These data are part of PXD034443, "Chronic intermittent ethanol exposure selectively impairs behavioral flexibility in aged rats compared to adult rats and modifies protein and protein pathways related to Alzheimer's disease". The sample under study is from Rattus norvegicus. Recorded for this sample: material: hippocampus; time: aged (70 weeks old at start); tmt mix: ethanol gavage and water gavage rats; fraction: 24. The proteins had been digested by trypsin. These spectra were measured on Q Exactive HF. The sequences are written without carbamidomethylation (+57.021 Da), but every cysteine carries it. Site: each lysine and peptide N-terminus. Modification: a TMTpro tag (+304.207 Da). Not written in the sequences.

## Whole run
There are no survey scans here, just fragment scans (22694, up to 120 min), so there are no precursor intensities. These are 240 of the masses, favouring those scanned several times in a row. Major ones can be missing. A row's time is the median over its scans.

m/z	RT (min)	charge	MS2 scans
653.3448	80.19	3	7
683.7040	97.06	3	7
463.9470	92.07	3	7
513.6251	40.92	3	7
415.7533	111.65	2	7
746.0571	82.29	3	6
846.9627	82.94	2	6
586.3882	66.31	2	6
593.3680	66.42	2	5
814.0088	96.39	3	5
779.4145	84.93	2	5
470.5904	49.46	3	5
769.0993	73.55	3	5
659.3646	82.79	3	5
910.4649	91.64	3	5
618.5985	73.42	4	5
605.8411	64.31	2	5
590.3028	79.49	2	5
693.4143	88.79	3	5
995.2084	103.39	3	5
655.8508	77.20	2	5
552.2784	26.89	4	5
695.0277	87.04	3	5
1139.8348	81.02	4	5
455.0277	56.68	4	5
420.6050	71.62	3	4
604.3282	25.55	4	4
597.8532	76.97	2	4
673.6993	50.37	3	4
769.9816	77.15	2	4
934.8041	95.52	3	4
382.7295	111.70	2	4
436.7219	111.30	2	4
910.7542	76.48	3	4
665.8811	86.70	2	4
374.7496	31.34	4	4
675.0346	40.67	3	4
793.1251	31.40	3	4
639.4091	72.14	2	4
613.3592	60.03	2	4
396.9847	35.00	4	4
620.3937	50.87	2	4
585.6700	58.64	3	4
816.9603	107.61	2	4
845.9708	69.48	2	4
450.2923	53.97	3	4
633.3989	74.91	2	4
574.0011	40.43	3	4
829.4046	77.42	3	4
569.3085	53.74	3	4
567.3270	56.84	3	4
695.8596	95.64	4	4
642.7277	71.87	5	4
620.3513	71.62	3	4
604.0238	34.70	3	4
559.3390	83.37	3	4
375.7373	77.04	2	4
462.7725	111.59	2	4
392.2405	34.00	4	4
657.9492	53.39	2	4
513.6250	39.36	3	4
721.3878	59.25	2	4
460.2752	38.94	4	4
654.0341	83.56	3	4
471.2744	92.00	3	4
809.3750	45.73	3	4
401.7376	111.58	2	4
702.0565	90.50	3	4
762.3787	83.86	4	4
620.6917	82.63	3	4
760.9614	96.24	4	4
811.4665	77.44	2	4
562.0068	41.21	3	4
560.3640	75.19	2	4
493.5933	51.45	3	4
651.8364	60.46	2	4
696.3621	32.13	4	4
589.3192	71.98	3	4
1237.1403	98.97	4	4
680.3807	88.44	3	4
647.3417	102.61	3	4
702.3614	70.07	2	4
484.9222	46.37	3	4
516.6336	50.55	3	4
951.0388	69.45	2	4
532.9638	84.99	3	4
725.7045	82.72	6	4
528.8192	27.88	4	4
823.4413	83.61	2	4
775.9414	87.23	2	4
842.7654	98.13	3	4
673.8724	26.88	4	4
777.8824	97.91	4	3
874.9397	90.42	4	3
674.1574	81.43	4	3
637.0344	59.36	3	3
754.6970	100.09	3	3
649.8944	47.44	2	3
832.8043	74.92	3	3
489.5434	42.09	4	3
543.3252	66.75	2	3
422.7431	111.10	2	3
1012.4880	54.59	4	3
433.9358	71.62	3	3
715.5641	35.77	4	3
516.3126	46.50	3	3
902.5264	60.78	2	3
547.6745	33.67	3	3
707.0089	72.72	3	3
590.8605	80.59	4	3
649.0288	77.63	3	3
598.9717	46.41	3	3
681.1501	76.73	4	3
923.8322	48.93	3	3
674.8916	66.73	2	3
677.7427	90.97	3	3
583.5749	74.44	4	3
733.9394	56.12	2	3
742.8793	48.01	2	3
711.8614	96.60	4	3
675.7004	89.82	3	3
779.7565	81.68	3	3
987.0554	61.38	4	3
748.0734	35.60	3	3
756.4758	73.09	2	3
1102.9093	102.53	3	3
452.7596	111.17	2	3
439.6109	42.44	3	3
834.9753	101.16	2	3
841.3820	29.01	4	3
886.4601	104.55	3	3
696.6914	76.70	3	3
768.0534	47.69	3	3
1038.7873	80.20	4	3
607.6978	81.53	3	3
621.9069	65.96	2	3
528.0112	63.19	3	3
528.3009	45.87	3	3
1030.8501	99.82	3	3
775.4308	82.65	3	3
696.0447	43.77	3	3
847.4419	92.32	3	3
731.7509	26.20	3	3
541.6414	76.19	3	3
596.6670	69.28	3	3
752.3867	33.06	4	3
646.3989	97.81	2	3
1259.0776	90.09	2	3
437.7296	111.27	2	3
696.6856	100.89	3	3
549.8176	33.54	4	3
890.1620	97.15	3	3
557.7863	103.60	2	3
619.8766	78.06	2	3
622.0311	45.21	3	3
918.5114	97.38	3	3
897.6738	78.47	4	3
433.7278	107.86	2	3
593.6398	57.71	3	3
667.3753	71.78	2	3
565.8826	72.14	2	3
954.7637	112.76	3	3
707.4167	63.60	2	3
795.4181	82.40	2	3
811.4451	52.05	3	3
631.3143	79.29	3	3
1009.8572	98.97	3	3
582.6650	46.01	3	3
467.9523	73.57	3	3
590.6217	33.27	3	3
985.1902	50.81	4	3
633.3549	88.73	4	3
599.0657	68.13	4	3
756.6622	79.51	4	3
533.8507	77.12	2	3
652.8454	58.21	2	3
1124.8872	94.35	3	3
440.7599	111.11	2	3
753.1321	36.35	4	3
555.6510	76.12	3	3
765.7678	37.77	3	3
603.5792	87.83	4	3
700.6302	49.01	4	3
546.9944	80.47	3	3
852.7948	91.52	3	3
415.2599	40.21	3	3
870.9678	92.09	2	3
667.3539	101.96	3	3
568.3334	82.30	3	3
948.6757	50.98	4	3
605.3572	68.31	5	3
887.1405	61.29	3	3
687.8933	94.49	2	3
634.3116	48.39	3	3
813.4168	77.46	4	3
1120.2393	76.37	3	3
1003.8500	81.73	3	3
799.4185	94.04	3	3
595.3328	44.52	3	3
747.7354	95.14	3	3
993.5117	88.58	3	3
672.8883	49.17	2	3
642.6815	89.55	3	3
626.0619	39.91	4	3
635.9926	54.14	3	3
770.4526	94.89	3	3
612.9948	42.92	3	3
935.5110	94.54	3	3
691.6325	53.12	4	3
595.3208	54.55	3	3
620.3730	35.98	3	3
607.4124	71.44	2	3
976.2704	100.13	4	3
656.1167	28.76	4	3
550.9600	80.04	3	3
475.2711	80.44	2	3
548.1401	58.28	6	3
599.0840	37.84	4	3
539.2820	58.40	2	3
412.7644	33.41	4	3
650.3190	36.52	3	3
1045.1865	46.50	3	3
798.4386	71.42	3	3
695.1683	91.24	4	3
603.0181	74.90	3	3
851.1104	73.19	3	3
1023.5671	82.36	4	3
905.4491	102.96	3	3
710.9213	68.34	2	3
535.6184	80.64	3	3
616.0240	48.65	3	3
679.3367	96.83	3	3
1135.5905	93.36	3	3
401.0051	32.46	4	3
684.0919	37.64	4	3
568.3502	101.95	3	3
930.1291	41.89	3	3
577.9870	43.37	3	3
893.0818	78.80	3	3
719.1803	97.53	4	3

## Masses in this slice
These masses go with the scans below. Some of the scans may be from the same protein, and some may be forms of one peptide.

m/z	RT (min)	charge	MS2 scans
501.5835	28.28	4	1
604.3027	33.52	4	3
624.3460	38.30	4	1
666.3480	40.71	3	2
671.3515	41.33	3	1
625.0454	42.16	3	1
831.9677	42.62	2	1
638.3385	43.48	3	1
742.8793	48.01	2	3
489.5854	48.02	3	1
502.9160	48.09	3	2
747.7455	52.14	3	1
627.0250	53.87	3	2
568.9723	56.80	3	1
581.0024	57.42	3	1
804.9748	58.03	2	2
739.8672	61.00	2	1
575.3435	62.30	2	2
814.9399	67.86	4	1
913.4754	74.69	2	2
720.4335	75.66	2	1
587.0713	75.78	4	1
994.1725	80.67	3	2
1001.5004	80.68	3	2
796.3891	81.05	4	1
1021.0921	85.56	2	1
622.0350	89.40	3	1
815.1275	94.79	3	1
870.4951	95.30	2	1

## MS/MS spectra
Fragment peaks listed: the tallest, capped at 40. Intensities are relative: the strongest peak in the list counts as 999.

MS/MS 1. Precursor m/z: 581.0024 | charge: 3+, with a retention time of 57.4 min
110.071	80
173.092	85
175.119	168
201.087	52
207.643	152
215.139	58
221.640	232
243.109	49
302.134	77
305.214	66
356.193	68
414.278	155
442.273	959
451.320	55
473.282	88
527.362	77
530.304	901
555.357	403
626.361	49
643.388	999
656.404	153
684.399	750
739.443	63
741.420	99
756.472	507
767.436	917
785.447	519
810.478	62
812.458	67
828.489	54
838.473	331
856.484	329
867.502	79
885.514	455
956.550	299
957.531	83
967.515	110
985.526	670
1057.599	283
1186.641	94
Assignments: 175.119 y1 +R, 473.282 y4 +ANI, 530.304 y5 +G, 643.388 y6 +L, 756.472 y7 +I, 885.514 y8 +E, 956.550 y9 +A, 1057.599 y10 +T, 1186.641 y11 +E, 442.273 b1 +H, 221.640 b1 2+, 555.357 b2 +L, 684.399 b3 +E, 785.447 b4 +T, 856.484 b5 +A, 985.526 b6 +E, 626.361 y6-NH3, 739.443 y7-NH3, 867.502 y8-H2O, 767.436 b4-H2O, 838.473 b5-H2O, 967.515 b6-H2O, 414.278 a1, 527.362 a2, 656.404 a3, 828.489 a5, 957.531 a6, 173.092 internal-TA, 201.087 internal-AE, 243.109 internal-GAN, 302.134 internal-ETA, 356.193 internal-LGAN, 110.071 immonium H, 305.214 whole tag
Top candidate: HLETAEILGANIR
Match confidence: 0.99
Source protein: Hydroxyacid-oxoacid transhydrogenase, mitochondrial (Adhfe1, Q4QQW3)

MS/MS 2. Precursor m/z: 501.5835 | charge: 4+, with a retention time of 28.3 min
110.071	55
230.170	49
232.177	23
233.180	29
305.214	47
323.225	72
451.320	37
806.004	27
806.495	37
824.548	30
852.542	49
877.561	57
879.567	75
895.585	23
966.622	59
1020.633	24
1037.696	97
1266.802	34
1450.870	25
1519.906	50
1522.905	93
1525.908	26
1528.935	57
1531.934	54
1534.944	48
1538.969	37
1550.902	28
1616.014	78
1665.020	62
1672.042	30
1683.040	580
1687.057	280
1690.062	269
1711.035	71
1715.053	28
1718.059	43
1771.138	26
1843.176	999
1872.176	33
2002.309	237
Assignments: 451.320 y1 +K, 1037.696 y4 +PGK, 1266.802 y7 +GTA, 895.585 b3 +KGT, 966.622 b4 +A, 305.214 whole tag
Top candidate: KGTAPGKK
Match confidence: 0.90
Source protein: Junctional adhesion molecule A (F11r, Q9JHY1)

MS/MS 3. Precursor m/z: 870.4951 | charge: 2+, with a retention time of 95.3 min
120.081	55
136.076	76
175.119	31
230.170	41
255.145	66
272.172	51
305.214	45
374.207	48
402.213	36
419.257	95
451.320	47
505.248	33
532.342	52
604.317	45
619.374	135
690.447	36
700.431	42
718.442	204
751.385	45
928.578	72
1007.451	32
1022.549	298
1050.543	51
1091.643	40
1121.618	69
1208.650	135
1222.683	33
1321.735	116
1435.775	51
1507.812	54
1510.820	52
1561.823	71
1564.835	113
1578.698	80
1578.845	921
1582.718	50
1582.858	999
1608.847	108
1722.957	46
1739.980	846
Assignments: 175.119 y1 +R, 272.172 y2 +P, 1022.549 y8, 1121.618 y9 +V, 1208.650 y10 +S, 419.257 b1 +N, 532.342 b2 +L, 619.374 b3 +S, 718.442 b4 +V, 928.578 b6 +PL, 1091.643 b7 +Y, 1222.683 b8 +M, 255.145 y2-NH3, 402.213 y3-NH3, 700.431 b4-H2O, 690.447 a4, 1739.980 precursor, 374.207 internal-PLY, 505.248 internal-PLYM, 604.317 internal-PLYMV, 751.385 internal-PLYMVF, 120.081 immonium F, 136.076 immonium Y, 305.214 whole tag
Top candidate: NLSVPLYMVFPR
Match confidence: 0.99
Source protein: Vacuolar protein sorting-associated protein 26C (Vps26c, A0A8I6A9V7)

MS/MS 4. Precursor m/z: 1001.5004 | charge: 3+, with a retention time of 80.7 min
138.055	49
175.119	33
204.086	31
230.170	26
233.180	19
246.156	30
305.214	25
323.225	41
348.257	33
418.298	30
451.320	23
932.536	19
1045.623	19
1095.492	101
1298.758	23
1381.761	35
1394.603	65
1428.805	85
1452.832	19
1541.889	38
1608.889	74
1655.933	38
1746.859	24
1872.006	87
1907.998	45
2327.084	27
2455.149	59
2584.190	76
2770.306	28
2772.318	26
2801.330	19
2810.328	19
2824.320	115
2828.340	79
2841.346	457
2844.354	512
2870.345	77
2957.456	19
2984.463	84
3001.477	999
Assignments: nothing assigned
Top candidate: no peptide assigned

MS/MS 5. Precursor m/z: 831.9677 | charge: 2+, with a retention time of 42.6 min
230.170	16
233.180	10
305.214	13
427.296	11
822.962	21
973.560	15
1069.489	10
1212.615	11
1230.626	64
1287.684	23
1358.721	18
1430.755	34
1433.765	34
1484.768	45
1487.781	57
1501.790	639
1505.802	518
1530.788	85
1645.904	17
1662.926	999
Assignments: 1287.684 y9, 1212.615 b9, 822.962 precursor-H2O 2+, 1662.926 precursor, 305.214 whole tag
Top candidate: AGQENISVSK + a sodium ion in place of a proton (+21.982 Da) (site open)
Match confidence: 0.40
Source protein: Sodium/potassium-transporting ATPase subunit alpha-2 (Atp1a2, P06686), if the peptide is right

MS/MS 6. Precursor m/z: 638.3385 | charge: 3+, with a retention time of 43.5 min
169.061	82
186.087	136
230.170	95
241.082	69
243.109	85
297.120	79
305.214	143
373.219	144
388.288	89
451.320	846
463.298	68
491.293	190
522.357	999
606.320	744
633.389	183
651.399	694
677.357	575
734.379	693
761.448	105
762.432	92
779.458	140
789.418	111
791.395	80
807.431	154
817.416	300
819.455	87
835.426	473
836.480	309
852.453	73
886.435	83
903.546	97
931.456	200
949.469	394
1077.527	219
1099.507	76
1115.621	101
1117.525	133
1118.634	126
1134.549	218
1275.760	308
Assignments: 451.320 y1 +K, 522.357 y2 +A, 651.399 y3 +E, 779.458 y4 +Q, 836.480 y5 +G, 491.293 b1 +W, 606.320 b2 +D, 677.357 b3 +A, 734.379 b4 +G, 835.426 b5 +T, 949.469 b6 +N, 1077.527 b7 +Q, 1134.549 b8 +G, 633.389 y3-H2O, 761.448 y4-H2O, 762.432 y4-NH3, 819.455 y5-NH3, 817.416 b5-H2O, 931.456 b6-H2O, 1117.525 b8-NH3, 463.298 a1, 807.431 a5, 186.087 internal-QG, 243.109 internal-NQ, 305.214 whole tag
Top candidate: WDAGTNQGQEAK
Match confidence: 0.99
Source protein: WASH complex subunit 2 (Washc2, Q80X08)

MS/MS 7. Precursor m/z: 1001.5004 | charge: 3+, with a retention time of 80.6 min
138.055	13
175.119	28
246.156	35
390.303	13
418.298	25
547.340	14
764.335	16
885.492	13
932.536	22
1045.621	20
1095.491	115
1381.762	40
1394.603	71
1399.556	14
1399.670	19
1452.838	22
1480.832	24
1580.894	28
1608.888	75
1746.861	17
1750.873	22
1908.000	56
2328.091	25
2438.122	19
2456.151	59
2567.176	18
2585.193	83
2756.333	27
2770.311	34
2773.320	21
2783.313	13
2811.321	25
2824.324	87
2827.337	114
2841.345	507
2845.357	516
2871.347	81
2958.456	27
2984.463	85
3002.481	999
Assignments: nothing assigned
Top candidate: unidentified

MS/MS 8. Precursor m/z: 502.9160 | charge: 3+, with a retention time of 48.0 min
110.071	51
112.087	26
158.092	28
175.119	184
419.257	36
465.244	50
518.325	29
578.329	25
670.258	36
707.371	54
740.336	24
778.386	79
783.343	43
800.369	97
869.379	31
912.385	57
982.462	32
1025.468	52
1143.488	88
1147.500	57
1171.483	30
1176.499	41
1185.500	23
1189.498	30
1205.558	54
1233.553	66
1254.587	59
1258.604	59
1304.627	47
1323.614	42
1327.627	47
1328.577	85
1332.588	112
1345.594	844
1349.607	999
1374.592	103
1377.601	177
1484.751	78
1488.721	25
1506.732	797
Assignments: 175.119 y1 +R, 778.386 y7, 465.244 b1 +C, 578.329 b2 +I, 1233.553 b8, 158.092 y1-NH3, 912.385 y8-NH3, 1025.468 y9-NH3, 1205.558 a8, 1506.732 precursor, 112.087 immonium R-NH3
Top candidate: CIELSCGSVR and a sodium ion in place of a proton (+21.982 Da), position not fixed by the fragments
Match confidence: 0.40
Source protein: Sodium/potassium-transporting ATPase subunit alpha-2 (Atp1a2, P06686), if the peptide is right

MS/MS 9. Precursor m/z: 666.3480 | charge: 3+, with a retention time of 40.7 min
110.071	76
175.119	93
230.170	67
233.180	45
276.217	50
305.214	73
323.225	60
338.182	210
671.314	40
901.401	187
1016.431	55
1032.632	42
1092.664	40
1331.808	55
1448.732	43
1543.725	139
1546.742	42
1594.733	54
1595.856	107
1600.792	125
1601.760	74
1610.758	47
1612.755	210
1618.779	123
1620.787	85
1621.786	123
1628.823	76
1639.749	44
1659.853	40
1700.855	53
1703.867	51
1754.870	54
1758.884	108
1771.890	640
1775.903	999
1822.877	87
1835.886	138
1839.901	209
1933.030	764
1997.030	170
Assignments: 175.119 y1 +R, 338.182 y2 +Y, 671.314 y5 +FGE, 901.401 y7 +ET, 1016.431 y8 +D, 1448.732 y9 +K, 1659.853 b9, 1032.632 b4-CH4SO, 1595.856 b9-CH4SO, 1997.030 precursor, 305.214 whole tag
Top candidate: PM(ox)KDETFGEYR
Match confidence: 0.80
Close rivals: P(ox)MKDETFGEYR, probability 0.10
The fragments leave the site open.
Source protein: Neural cell adhesion molecule L1 (L1cam, Q05695)

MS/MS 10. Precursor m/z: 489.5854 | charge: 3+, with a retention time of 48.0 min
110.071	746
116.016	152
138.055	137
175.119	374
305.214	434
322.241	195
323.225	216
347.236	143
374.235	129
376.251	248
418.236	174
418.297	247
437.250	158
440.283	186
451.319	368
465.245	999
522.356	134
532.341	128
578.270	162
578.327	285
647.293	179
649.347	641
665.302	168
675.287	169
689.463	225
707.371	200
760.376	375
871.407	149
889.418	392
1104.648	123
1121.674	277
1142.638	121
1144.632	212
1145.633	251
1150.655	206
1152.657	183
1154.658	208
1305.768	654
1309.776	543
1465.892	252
Assignments: 175.119 y1 +R, 418.236 y4 +GSV, 578.270 y5 +C, 647.293 y6 +S(-h2o), 760.376 y7 +L, 889.418 y8 +E, 465.245 b1 +C, 578.327 b2 +I, 707.371 b3 +E, 871.407 y8-H2O, 437.250 a1, 305.214 whole tag
Top candidate: CIELS(-h2o)CGSVR
Match confidence: 0.80
Source protein: Sodium/potassium-transporting ATPase subunit alpha-2 (Atp1a2, P06686), if the peptide is right

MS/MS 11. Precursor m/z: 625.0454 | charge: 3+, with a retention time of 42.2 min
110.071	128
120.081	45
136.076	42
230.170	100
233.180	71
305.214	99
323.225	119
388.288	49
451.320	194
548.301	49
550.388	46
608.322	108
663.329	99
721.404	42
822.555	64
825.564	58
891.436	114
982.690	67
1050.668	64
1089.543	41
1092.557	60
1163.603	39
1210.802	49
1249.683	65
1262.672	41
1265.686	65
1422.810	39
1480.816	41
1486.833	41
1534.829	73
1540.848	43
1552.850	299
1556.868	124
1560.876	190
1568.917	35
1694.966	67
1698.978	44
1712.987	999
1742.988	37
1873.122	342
Assignments: 451.320 y1 +K, 550.388 y2 +V, 982.690 y3 +K, 1210.802 y5 +ID, 548.301 b2 +QD, 663.329 b3 +D, 891.436 b5 +ID, 1422.810 b7 +KV, 1873.122 precursor, 305.214 whole tag
Top candidate: QDDIDKVK
Match confidence: 0.99
Source protein: RING-type E3 ubiquitin transferase (Dzip3, D4A1V8)

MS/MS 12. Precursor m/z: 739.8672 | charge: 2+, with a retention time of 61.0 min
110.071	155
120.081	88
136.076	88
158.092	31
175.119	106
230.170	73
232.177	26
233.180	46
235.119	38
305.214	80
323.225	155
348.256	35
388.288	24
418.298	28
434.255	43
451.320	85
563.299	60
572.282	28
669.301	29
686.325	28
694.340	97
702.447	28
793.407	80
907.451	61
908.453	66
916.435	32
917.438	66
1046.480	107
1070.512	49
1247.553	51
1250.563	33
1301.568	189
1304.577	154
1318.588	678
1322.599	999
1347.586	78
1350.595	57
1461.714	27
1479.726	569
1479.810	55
Assignments: 175.119 y1 +R, 572.282 y4 +YFS, 686.325 y5 +N, 916.435 y7 +MV, 434.255 b1 +E, 563.299 b2 +E, 694.340 b3 +M, 793.407 b4 +V, 907.451 b5 +N, 1070.512 b6 +Y, 158.092 y1-NH3, 669.301 y5-NH3, 120.081 immonium F, 136.076 immonium Y, 305.214 whole tag, 908.453 b5 isotope
Top candidate: EEMVNYFSR
Match confidence: 0.99
Source protein: N-alpha-acetyltransferase 35, NatC auxiliary subunit (Naa35, Q6DKG0)

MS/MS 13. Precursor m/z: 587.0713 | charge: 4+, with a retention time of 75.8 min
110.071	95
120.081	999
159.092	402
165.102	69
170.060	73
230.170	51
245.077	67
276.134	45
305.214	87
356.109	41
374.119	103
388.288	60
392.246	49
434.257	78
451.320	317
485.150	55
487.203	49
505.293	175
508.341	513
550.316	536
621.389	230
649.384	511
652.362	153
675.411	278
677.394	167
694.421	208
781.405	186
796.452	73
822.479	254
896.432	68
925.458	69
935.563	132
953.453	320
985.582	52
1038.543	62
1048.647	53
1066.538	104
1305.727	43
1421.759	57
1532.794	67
Assignments: 451.320 y1 +K, 675.411 y3 +SH, 822.479 y4 +F, 935.563 y5 +L, 1048.647 y6 +L, 1421.759 y9 +DEE, 392.246 b1 +S, 550.316 b3 +TG, 649.384 b4 +V, 796.452 b5 +F, 1532.794 y10-NH3, 621.389 a4, 245.077 internal-DE, 276.134 internal-FQ, 356.109 internal-DEE-H2O, 374.119 internal-DEE, 487.203 internal-DEEL, 110.071 immonium H, 120.081 immonium F, 305.214 whole tag
Top candidate: STGVFQDEELLFSHK
Match confidence: 0.99
Source protein: WASH complex subunit 2 (Washc2, Q80X08)

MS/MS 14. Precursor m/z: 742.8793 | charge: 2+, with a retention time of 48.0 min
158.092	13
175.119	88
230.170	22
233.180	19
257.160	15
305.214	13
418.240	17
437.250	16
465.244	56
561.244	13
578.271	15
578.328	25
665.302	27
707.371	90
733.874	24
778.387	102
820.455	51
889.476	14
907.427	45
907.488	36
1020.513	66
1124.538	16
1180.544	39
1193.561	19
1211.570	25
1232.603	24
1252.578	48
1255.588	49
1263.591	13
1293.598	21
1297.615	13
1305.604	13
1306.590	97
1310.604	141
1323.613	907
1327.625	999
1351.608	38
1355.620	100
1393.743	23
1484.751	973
Assignments: 175.119 y1 +R, 418.240 y4 +GSV, 578.271 y5 +C, 665.302 y6 +S, 778.387 y7 +L, 907.427 y8 +E, 1020.513 y9 +I, 465.244 b1 +C, 578.328 b2 +I, 707.371 b3 +E, 820.455 b4 +L, 907.488 b5 +S, 1124.538 b7 +CG, 1211.570 b8 +S, 158.092 y1-NH3, 257.160 y2-NH3, 561.244 y5-NH3, 889.476 b5-H2O, 1193.561 b8-H2O, 437.250 a1, 733.874 precursor-H2O 2+, 1484.751 precursor, 305.214 whole tag
Top candidate: CIELSCGSVR
Match confidence: 0.99
Source protein: Sodium/potassium-transporting ATPase subunit alpha-2 (Atp1a2, P06686)

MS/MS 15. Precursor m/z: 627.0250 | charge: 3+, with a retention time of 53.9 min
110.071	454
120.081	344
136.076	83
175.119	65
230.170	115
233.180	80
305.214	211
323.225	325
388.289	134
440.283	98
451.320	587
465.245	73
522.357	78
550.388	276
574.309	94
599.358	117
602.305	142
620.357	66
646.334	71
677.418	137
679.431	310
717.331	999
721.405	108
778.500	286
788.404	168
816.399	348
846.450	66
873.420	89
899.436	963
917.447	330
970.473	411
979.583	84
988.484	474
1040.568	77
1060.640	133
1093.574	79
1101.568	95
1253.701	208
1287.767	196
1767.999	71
Assignments: 451.320 y1 +K, 550.388 y2 +V, 679.431 y3 +E, 778.500 y4 +V, 465.245 b1 +C, 602.305 b2 +H, 717.331 b3 +D, 816.399 b4 +V, 917.447 b5 +T, 988.484 b6 +A, 1101.568 b7 +I, 899.436 b5-H2O, 970.473 b6-H2O, 574.309 a2, 788.404 a4, 110.071 immonium H, 305.214 whole tag
Top candidate: CHDVTAIVEVK
Match confidence: 0.99
Source protein: Secreted frizzled-related protein 3 (Frzb, A6HMM9)

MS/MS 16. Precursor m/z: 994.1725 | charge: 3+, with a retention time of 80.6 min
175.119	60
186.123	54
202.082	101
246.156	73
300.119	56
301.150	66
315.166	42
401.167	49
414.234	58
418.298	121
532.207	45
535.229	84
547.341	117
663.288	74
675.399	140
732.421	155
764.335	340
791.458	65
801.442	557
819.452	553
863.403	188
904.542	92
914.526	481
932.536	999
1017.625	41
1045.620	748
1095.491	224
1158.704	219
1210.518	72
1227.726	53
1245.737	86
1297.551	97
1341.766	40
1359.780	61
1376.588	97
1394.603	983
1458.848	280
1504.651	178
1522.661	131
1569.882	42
Assignments: 175.119 y1 +R, 246.156 y2 +A, 535.229 y4 +CE, 663.288 y5 +Q, 764.335 y6 +T, 863.403 y7 +V, 1095.491 y9 +TM, 1210.518 y10 +D, 1297.551 y11 +S, 1394.603 y12 +P, 1522.661 y13 +Q, 418.298 b1 +I, 547.341 b2 +E, 675.399 b3 +Q, 732.421 b4 +G, 819.452 b5 +S, 932.536 b6 +L, 1045.620 b7 +I, 1158.704 b8 +L, 1245.737 b9 +S, 1359.780 b10 +N, 1458.848 b11 +V, 1376.588 y12-H2O, 1504.651 y13-H2O, 801.442 b5-H2O, 914.526 b6-H2O, 1227.726 b9-H2O, 1341.766 b10-H2O, 1569.882 b12-NH3, 791.458 a5, 904.542 a6, 1017.625 a7, 202.082 internal-SN, 300.119 internal-PSD, 301.150 internal-SNV, 315.166 internal-LSN, 401.167 internal-PSDT, 414.234 internal-LSNV, 532.207 internal-PSDTM
Top candidate: IEQGSLILSNVQPSDTMVTQCEAR
Match confidence: 0.99
Source protein: Neural cell adhesion molecule L1 (L1cam, Q05695)

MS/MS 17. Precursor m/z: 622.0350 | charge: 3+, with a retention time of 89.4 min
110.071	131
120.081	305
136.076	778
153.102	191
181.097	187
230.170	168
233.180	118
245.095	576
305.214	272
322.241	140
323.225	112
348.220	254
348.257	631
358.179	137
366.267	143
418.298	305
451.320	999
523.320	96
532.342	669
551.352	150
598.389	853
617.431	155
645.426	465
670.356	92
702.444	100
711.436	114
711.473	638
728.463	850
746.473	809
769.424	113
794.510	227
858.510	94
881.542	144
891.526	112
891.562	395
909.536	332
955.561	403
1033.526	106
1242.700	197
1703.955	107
Assignments: 451.320 y1 +K, 598.389 y2 +F, 711.473 y3 +L, 858.510 y4 +M(ox), 955.561 y5 +P, 418.298 b1 +L, 532.342 b2 +N, 645.426 b3 +I, 746.473 b4 +T, 909.536 b5 +Y, 794.510 y4-CH4SO, 891.562 y5-CH4SO, 728.463 b4-H2O, 891.526 b5-H2O, 617.431 a3, 881.542 a5, 245.095 internal-PM(ox), 358.179 internal-PM(ox)L, 120.081 immonium F, 136.076 immonium Y, 305.214 whole tag
Top candidate: LNITYPM(ox)LFK
Match confidence: 0.99
Source protein: Ubiquitin recognition factor in ER-associated degradation protein 1 (Ufd1, Q9ES53)

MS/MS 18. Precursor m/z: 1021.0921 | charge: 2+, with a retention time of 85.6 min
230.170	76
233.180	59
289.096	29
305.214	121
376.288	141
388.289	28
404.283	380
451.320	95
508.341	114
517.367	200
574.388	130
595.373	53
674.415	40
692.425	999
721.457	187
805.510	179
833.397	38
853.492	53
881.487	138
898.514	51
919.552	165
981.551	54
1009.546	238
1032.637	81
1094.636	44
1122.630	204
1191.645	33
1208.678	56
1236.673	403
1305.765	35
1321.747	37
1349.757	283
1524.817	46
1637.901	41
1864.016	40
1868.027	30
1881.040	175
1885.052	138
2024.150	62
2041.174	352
Assignments: 451.320 y1 +K, 508.341 y2 +G, 595.373 y3 +S, 692.425 y4 +P, 805.510 y5 +L, 919.552 y6 +N, 1032.637 y7 +L, 1524.817 y11, 1637.901 y12 +L, 404.283 b1 +V, 517.367 b2 +L, 574.388 b3 +G, 721.457 b4 +F, 881.487 b5 +C, 1009.546 b6 +Q, 1122.630 b7 +L, 1236.673 b8 +N, 1349.757 b9 +L, 674.415 y4-H2O, 376.288 a1, 853.492 a5, 981.551 a6, 1094.636 a7, 1208.678 a8, 2041.174 precursor, 289.096 internal-CQ, 305.214 whole tag
Top candidate: VLGFCQLNLPSGK
Match confidence: 0.99
Source protein: Sodium/potassium-transporting ATPase subunit alpha-2 (Atp1a2, P06686)

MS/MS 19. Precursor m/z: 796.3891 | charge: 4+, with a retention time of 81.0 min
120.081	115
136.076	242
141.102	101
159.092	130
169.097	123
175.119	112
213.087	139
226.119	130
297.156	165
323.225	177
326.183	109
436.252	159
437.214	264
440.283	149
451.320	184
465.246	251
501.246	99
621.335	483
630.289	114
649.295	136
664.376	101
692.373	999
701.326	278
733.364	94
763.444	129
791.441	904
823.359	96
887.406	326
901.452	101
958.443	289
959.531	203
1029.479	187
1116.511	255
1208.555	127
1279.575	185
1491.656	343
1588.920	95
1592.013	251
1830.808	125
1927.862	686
Assignments: 175.119 y1 +R, 501.246 y3 +YY, 630.289 y4 +E, 701.326 y5 +A, 887.406 y6 +W, 958.443 y7 +A, 1029.479 y8 +A, 1116.511 y9 +S, 1279.575 y10 +Y, 1491.656 y12 +PD, 1830.808 y16, 1927.862 y17 +P, 436.252 b1 +M, 621.335 b3 +GQ, 692.373 b4 +A, 791.441 b5 +V, 959.531 b7 +PA, 664.376 a4, 763.444 a5, 141.102 internal-PA-CO, 169.097 internal-PA, 213.087 internal-PD, 226.119 internal-QP, 297.156 internal-APAG, 437.214 internal-PPGGQ, 465.246 internal-PAPAGA, 136.076 immonium Y, 159.092 immonium W
Top candidate: MGQAVPAPAGAPPGGQPDYSAAWAEYYR
Match confidence: 0.99
Source protein: Far upstream element-binding protein 1 (Fubp1, Q32PX7)

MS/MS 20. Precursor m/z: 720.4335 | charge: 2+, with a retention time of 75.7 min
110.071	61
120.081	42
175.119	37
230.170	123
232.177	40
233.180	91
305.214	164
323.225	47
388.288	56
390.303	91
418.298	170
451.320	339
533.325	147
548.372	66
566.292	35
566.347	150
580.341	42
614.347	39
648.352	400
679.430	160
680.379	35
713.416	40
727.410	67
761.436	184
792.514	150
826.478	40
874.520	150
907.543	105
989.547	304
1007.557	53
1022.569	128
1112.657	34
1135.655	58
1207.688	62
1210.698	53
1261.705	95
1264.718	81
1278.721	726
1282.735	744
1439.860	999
Assignments: 451.320 y1 +K, 566.347 y2 +D, 679.430 y3 +I, 792.514 y4 +L, 907.543 y5 +D, 1022.569 y6 +D, 418.298 b1 +I, 533.325 b2 +D, 648.352 b3 +D, 761.436 b4 +L, 874.520 b5 +I, 989.547 b6 +D, 390.303 a1, 1439.860 precursor, 305.214 whole tag
Top candidate: IDDLIDK
Match confidence: 0.90
Close rivals: IDDILDK, probability 0.10
I/L variants: identical fragment masses.
Source protein: Palmitoyl-protein thioesterase ABHD10, mitochondrial (Abhd10, Q5I0K5) (or a close relative)

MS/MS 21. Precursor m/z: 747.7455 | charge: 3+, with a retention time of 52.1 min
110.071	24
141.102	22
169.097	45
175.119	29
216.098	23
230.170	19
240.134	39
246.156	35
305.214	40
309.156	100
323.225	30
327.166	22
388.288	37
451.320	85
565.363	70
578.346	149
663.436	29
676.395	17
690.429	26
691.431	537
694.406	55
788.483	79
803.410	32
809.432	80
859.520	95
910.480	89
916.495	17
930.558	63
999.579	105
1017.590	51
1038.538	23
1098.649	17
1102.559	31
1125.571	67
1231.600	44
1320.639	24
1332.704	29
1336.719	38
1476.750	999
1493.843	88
Assignments: 451.320 y1 +K, 565.363 y2 +N, 694.406 y3 +E, 809.432 y4 +D, 910.480 y5 +T, 1038.538 y6 +Q, 1125.571 y7 +S, 578.346 b3 +TTA, 691.431 b4 +L, 788.483 b5 +P, 859.520 b6 +A, 930.558 b7 +A, 1017.590 b8 +S, 676.395 y3-H2O, 999.579 b8-H2O, 1098.649 b9-H2O, 663.436 a4, 141.102 internal-PA-CO, 169.097 internal-PA, 216.098 internal-SQ, 240.134 internal-PAA, 327.166 internal-PAAS, 305.214 whole tag
Top candidate: TTALPAASVSQTDENK
Match confidence: 0.99
Source protein: WASH complex subunit 2 (Washc2, Q80X08)

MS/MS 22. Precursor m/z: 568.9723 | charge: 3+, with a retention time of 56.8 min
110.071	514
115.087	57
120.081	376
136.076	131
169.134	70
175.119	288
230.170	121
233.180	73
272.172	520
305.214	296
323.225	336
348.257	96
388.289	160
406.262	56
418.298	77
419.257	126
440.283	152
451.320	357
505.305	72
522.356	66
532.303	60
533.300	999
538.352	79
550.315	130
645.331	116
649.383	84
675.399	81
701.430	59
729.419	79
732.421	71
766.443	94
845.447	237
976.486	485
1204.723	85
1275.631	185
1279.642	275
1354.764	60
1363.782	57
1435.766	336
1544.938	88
Assignments: 175.119 y1 +R, 645.331 y5, 845.447 y7 +SL, 976.486 y8 +M, 419.257 b1 +N, 533.300 b2 +N, 729.419 b4 +PV, 505.305 a2, 701.430 a4, 305.214 whole tag
Top candidate: NNPVMSLQDQVR
Match confidence: 0.99
Source protein: Heparan sulfate 2-O-sulfotransferase 1 (Hs2st1, G3V7N0)

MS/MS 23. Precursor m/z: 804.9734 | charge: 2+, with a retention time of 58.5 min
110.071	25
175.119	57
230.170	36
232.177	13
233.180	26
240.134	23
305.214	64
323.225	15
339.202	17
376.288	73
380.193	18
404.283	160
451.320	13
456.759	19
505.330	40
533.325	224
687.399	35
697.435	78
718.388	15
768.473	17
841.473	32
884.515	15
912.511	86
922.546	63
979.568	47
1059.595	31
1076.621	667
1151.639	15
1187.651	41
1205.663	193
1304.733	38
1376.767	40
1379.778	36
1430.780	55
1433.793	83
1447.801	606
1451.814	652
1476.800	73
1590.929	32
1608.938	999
Assignments: 175.119 y1 +R, 697.435 y7, 768.473 y8 +A, 922.546 y10 +PG, 979.568 y11 +G, 1076.621 y12 +P, 1205.663 y13 +E, 404.283 b1 +V, 533.325 b2 +E, 687.399 b4 +PG, 841.473 b6 +PG, 912.511 b7 +A, 1151.639 b10 +PAA, 1059.595 y12-NH3, 1187.651 y13-H2O, 376.288 a1, 505.330 a2, 884.515 a7, 1608.938 precursor, 240.134 internal-APA, 339.202 internal-PAAV, 380.193 internal-PGPGA, 305.214 whole tag
Top candidate: VEPGPGAPAAVLAR
Match confidence: 0.99
Source protein: MAP7 domain-containing protein 1 (Map7d1, A0A8I5ZM56)

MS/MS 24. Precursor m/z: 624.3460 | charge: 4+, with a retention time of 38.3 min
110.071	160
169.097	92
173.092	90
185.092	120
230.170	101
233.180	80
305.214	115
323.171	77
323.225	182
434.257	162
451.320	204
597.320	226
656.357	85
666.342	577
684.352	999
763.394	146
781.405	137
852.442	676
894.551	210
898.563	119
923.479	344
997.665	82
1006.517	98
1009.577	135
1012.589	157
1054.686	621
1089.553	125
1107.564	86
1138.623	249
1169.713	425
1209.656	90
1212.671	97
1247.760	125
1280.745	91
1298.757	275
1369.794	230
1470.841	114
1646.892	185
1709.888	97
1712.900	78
Assignments: 451.320 y1 +K, 997.665 y4 +GGK, 1054.686 y5 +G, 1169.713 y6 +N(deam), 1298.757 y7 +E, 1369.794 y8 +A, 1470.841 y9 +T, 434.257 b1 +E, 597.320 b2 +Y, 684.352 b3 +S, 781.405 b4 +P, 852.442 b5 +A, 923.479 b6 +A, 1280.745 y7-H2O, 666.342 b3-H2O, 763.394 b4-H2O, 1006.517 b7-H2O, 1107.564 b8-H2O, 656.357 a3, 169.097 internal-PA, 173.092 internal-AT, 185.092 internal-SP, 305.214 whole tag
Top candidate: EYSPAATTAEN(deam)GGGKK
Match confidence: 0.99
Source protein: Sodium/potassium-transporting ATPase subunit alpha-2 (Atp1a2, P06686)

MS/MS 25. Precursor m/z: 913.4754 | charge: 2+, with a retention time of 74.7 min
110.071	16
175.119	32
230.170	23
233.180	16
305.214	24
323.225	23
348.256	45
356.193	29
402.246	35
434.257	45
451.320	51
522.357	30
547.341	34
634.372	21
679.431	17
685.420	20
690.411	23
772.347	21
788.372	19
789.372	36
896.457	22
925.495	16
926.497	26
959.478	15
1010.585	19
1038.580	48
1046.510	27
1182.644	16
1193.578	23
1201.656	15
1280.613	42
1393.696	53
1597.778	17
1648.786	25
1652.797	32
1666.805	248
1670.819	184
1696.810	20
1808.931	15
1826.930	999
Assignments: 175.119 y1 +R, 402.246 y4 +GGL, 788.372 y7 +PCE, 434.257 b1 +E, 547.341 b2 +L, 634.372 b3 +S, 925.495 b6 +FSG, 1038.580 b7 +I, 1010.585 a7, 305.214 whole tag
Top candidate: ELSFSGIPCEGGLR
Match confidence: 0.90
Source protein: TBC1 domain family, member 13 (Tbc1d13, A0ABK0LAM5)

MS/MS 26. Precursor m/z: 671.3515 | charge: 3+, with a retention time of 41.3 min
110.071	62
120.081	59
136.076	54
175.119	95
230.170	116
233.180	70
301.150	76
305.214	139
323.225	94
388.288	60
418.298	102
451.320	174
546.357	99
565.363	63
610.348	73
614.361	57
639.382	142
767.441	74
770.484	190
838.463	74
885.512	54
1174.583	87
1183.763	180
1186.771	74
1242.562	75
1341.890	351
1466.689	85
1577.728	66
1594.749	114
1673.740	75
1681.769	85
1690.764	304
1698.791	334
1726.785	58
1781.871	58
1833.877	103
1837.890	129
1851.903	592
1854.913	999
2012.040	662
Assignments: 175.119 y1 +R, 770.484 y3 +YK, 885.512 y4 +D, 1174.583 y6 +CE, 1466.689 y8 +YE, 1594.749 y9 +Q, 418.298 b1 +L, 546.357 b2 +Q, 838.463 b4 +YE, 1242.562 b7 +CED, 1577.728 y9-NH3, 2012.040 precursor, 136.076 immonium Y, 305.214 whole tag
Top candidate: LQYECEDYKR
Match confidence: 0.99
Source protein: RING-type E3 ubiquitin transferase (Dzip3, D4A1V8)

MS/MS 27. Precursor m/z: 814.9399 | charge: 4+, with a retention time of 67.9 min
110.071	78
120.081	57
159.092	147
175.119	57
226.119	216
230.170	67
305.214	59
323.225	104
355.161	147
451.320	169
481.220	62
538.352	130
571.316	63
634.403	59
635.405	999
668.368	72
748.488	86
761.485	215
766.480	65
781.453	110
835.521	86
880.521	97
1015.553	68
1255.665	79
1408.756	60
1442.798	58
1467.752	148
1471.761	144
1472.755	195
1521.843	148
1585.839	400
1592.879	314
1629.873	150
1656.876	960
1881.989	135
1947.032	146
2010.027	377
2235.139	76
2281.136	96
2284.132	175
Assignments: 451.320 y1 +K, 538.352 y2 +S, 635.405 y3 +P, 748.488 y4 +L, 835.521 y5 +S, 1472.755 b7, 1585.839 b8 +L, 1656.876 b9 +A, 1881.989 b11 +PQ, 1408.756 b7-CH4SO, 1521.843 b8-CH4SO, 1592.879 b9-CH4SO, 1947.032 b12-CH4SO, 226.119 internal-PQ, 355.161 internal-PQE, 159.092 immonium W, 305.214 whole tag
Top candidate: DSM(ox)QKEELAPQEPQWSLPSK
Match confidence: 0.90
Source protein: MAP7 domain-containing protein 1 (Map7d1, A0A8I5ZM56)

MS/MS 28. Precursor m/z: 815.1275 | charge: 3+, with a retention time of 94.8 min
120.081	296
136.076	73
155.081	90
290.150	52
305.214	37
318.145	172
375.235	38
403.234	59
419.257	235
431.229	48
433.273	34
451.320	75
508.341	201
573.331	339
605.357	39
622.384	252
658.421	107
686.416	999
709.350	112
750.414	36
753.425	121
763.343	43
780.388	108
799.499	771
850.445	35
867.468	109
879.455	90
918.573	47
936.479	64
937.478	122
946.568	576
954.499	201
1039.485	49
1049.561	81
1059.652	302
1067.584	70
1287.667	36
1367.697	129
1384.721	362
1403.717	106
Assignments: 451.320 y1 +K, 508.341 y2 +G, 622.384 y3 +N, 753.425 y4 +M, 867.468 y5 +N, 954.499 y6 +S, 1067.584 y7 +L, 1287.667 y9 +GY, 1384.721 y10 +P, 419.257 b1 +N, 573.331 b3 +PG, 686.416 b4 +I, 799.499 b5 +I, 946.568 b6 +F, 1059.652 b7 +I, 605.357 y3-NH3, 850.445 y5-NH3, 937.478 y6-NH3, 1367.697 y10-NH3, 658.421 a4, 918.573 a6, 155.081 internal-PG, 318.145 internal-PGY, 431.229 internal-IPGY, 120.081 immonium F, 136.076 immonium Y, 305.214 whole tag
Top candidate: NPGIIFIPGYLSNMNGK
Match confidence: 0.99
Source protein: Palmitoyl-protein thioesterase ABHD10, mitochondrial (Abhd10, Q5I0K5)
Probable co-eluting peptide: QEM(ox)AVCPEQLGEFLDSLR [z=3] - 375.235 y3, 709.350 b3, 750.414 y6, 780.388 b4, 879.455 b5, 936.479 y8, 1039.485 b6, 1049.561 y9, 1403.717 y12

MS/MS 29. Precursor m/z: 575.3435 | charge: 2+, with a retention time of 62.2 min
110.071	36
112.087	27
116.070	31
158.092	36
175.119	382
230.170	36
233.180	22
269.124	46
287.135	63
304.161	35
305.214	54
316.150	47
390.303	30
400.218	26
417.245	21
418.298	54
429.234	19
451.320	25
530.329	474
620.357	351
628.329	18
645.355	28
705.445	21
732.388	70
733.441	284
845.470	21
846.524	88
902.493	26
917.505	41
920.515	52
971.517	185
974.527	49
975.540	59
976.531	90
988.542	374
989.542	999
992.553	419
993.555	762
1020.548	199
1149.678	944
Assignments: 175.119 y1 +R, 304.161 y2 +E, 417.245 y3 +I, 530.329 y4 +L, 645.355 y5 +D, 732.388 y6 +S, 418.298 b1 +I, 620.357 b3 +SD, 733.441 b4 +L, 846.524 b5 +I, 158.092 y1-NH3, 287.135 y2-NH3, 400.218 y3-NH3, 628.329 y5-NH3, 390.303 a1, 705.445 a4, 1149.678 precursor, 316.150 internal-SDL, 429.234 internal-SDLI, 112.087 immonium R-NH3, 305.214 whole tag
Top candidate: ISDLIER
Match confidence: 0.90
Close rivals: ISDLLER, probability 0.05
I/L variants: identical fragment masses.
Source protein: peptidylprolyl isomerase (Fkbp15, A0A8I6A7U0)

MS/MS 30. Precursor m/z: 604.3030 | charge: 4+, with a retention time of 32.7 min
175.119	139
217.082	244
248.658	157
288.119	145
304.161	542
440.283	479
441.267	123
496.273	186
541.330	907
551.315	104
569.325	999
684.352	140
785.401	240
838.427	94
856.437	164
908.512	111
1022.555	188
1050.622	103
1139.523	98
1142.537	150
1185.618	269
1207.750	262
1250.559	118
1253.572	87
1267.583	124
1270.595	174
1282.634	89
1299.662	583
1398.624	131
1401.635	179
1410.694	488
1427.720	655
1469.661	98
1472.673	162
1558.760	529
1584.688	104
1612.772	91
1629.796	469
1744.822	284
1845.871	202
Assignments: 175.119 y1 +R, 304.161 y2 +E, 908.512 y5 +GKD, 1022.555 y6 +N, 1185.618 y7 +Y, 1299.662 y8 +N, 1427.720 y9 +Q, 1558.760 y10 +M, 1629.796 y11 +A, 1744.822 y12 +D, 1845.871 y13 +T, 569.325 b2 +TY, 785.401 b4 +TD, 856.437 b5 +A, 1282.634 y8-NH3, 1410.694 y9-NH3, 1612.772 y11-NH3, 551.315 b2-H2O, 838.427 b5-H2O, 541.330 a2, 217.082 internal-TD, 288.119 internal-TDA
Top candidate: TYTDAMQNYNGKDER
Match confidence: 0.99
Source protein: Tetraspanin (Tspan7, A0A9K3Y7X8)

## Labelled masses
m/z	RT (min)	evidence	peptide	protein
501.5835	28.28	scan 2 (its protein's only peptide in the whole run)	KGTAPGKK	F11r (rests on one peptide)
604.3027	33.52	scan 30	TYTDAMQNYNGKDER	Tspan7
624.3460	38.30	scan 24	EYSPAATTAEN(deam)GGGKK	Atp1a2
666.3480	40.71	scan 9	PM(ox)KDETFGEYR (site uncertain)	L1cam
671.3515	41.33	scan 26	LQYECEDYKR	Dzip3
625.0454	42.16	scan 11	QDDIDKVK	Dzip3
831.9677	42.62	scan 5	AGQENISVSK with a sodium ion in place of a proton (+21.982 Da) (unlocalised) (only a guess)	Atp1a2, if the peptide is right
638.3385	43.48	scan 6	WDAGTNQGQEAK	Washc2
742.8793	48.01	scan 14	CIELSCGSVR	Atp1a2
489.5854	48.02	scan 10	CIELS(-h2o)CGSVR (uncertain)	Atp1a2, if the peptide is right
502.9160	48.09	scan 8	CIELSCGSVR with a sodium ion in place of a proton (+21.982 Da); the site is not settled (only a guess)	Atp1a2, if the peptide is right
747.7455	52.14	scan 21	TTALPAASVSQTDENK	Washc2
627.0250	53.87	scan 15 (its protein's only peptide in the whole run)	CHDVTAIVEVK	Frzb (rests on one peptide)
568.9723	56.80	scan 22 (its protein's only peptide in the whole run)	NNPVMSLQDQVR	Hs2st1 (rests on one peptide)
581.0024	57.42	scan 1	HLETAEILGANIR	Adhfe1
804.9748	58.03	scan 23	VEPGPGAPAAVLAR	Map7d1
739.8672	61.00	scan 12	EEMVNYFSR	Naa35
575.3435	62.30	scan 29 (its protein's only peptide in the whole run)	ISDLIER	Fkbp15 (rests on one peptide)
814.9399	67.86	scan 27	DSM(ox)QKEELAPQEPQWSLPSK	Map7d1
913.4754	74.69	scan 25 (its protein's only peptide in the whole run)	ELSFSGIPCEGGLR	Tbc1d13 (rests on one peptide)
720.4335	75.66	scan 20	IDDLIDK	Abhd10 (or a close relative)
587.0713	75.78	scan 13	STGVFQDEELLFSHK	Washc2
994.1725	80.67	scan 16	IEQGSLILSNVQPSDTMVTQCEAR	L1cam
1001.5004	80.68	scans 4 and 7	unknown	-
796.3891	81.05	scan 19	MGQAVPAPAGAPPGGQPDYSAAWAEYYR	Fubp1
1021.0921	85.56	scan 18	VLGFCQLNLPSGK	Atp1a2
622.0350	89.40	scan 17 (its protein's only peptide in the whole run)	LNITYPM(ox)LFK	Ufd1 (rests on one peptide)
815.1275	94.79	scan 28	NPGIIFIPGYLSNMNGK	Abhd10
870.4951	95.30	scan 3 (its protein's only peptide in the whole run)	NLSVPLYMVFPR	Vps26c (rests on one peptide)

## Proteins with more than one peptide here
- Scans 6, 13 and 21: 3 peptides of WASH complex subunit 2 (Washc2, Q80X08). These scans cover residues 487-502, 637-648 and 829-843 of its 1328 residues.
- Scans 9 and 16: 2 peptides of Neural cell adhesion molecule L1 (L1cam, Q05695). These scans cover residues 383-406 and 1169-1179 of its 1259 residues.
- Scans 11 and 26: 2 peptides of RING-type E3 ubiquitin transferase (Dzip3, D4A1V8). These scans cover residues 545-552 and 762-771 of its 1204 residues.
- Scans 14, 18 and 24: 3 peptides of Sodium/potassium-transporting ATPase subunit alpha-2 (Atp1a2, P06686). These scans cover residues 8-23, 457-466 and 549-561 of its 1020 residues. Scans 5, 8 and 10 may belong here too.
- Scans 20 and 28: 2 peptides of Palmitoyl-protein thioesterase ABHD10, mitochondrial (Abhd10, Q5I0K5). These scans cover residues 66-82 and 285-291 of its 297 residues. 1 of the peptides could also come from a close relative.
- Scans 23 and 27: 2 peptides of MAP7 domain-containing protein 1 (Map7d1, A0A8I5ZM56). These scans cover residues 7-20 and 767-786 of its 849 residues.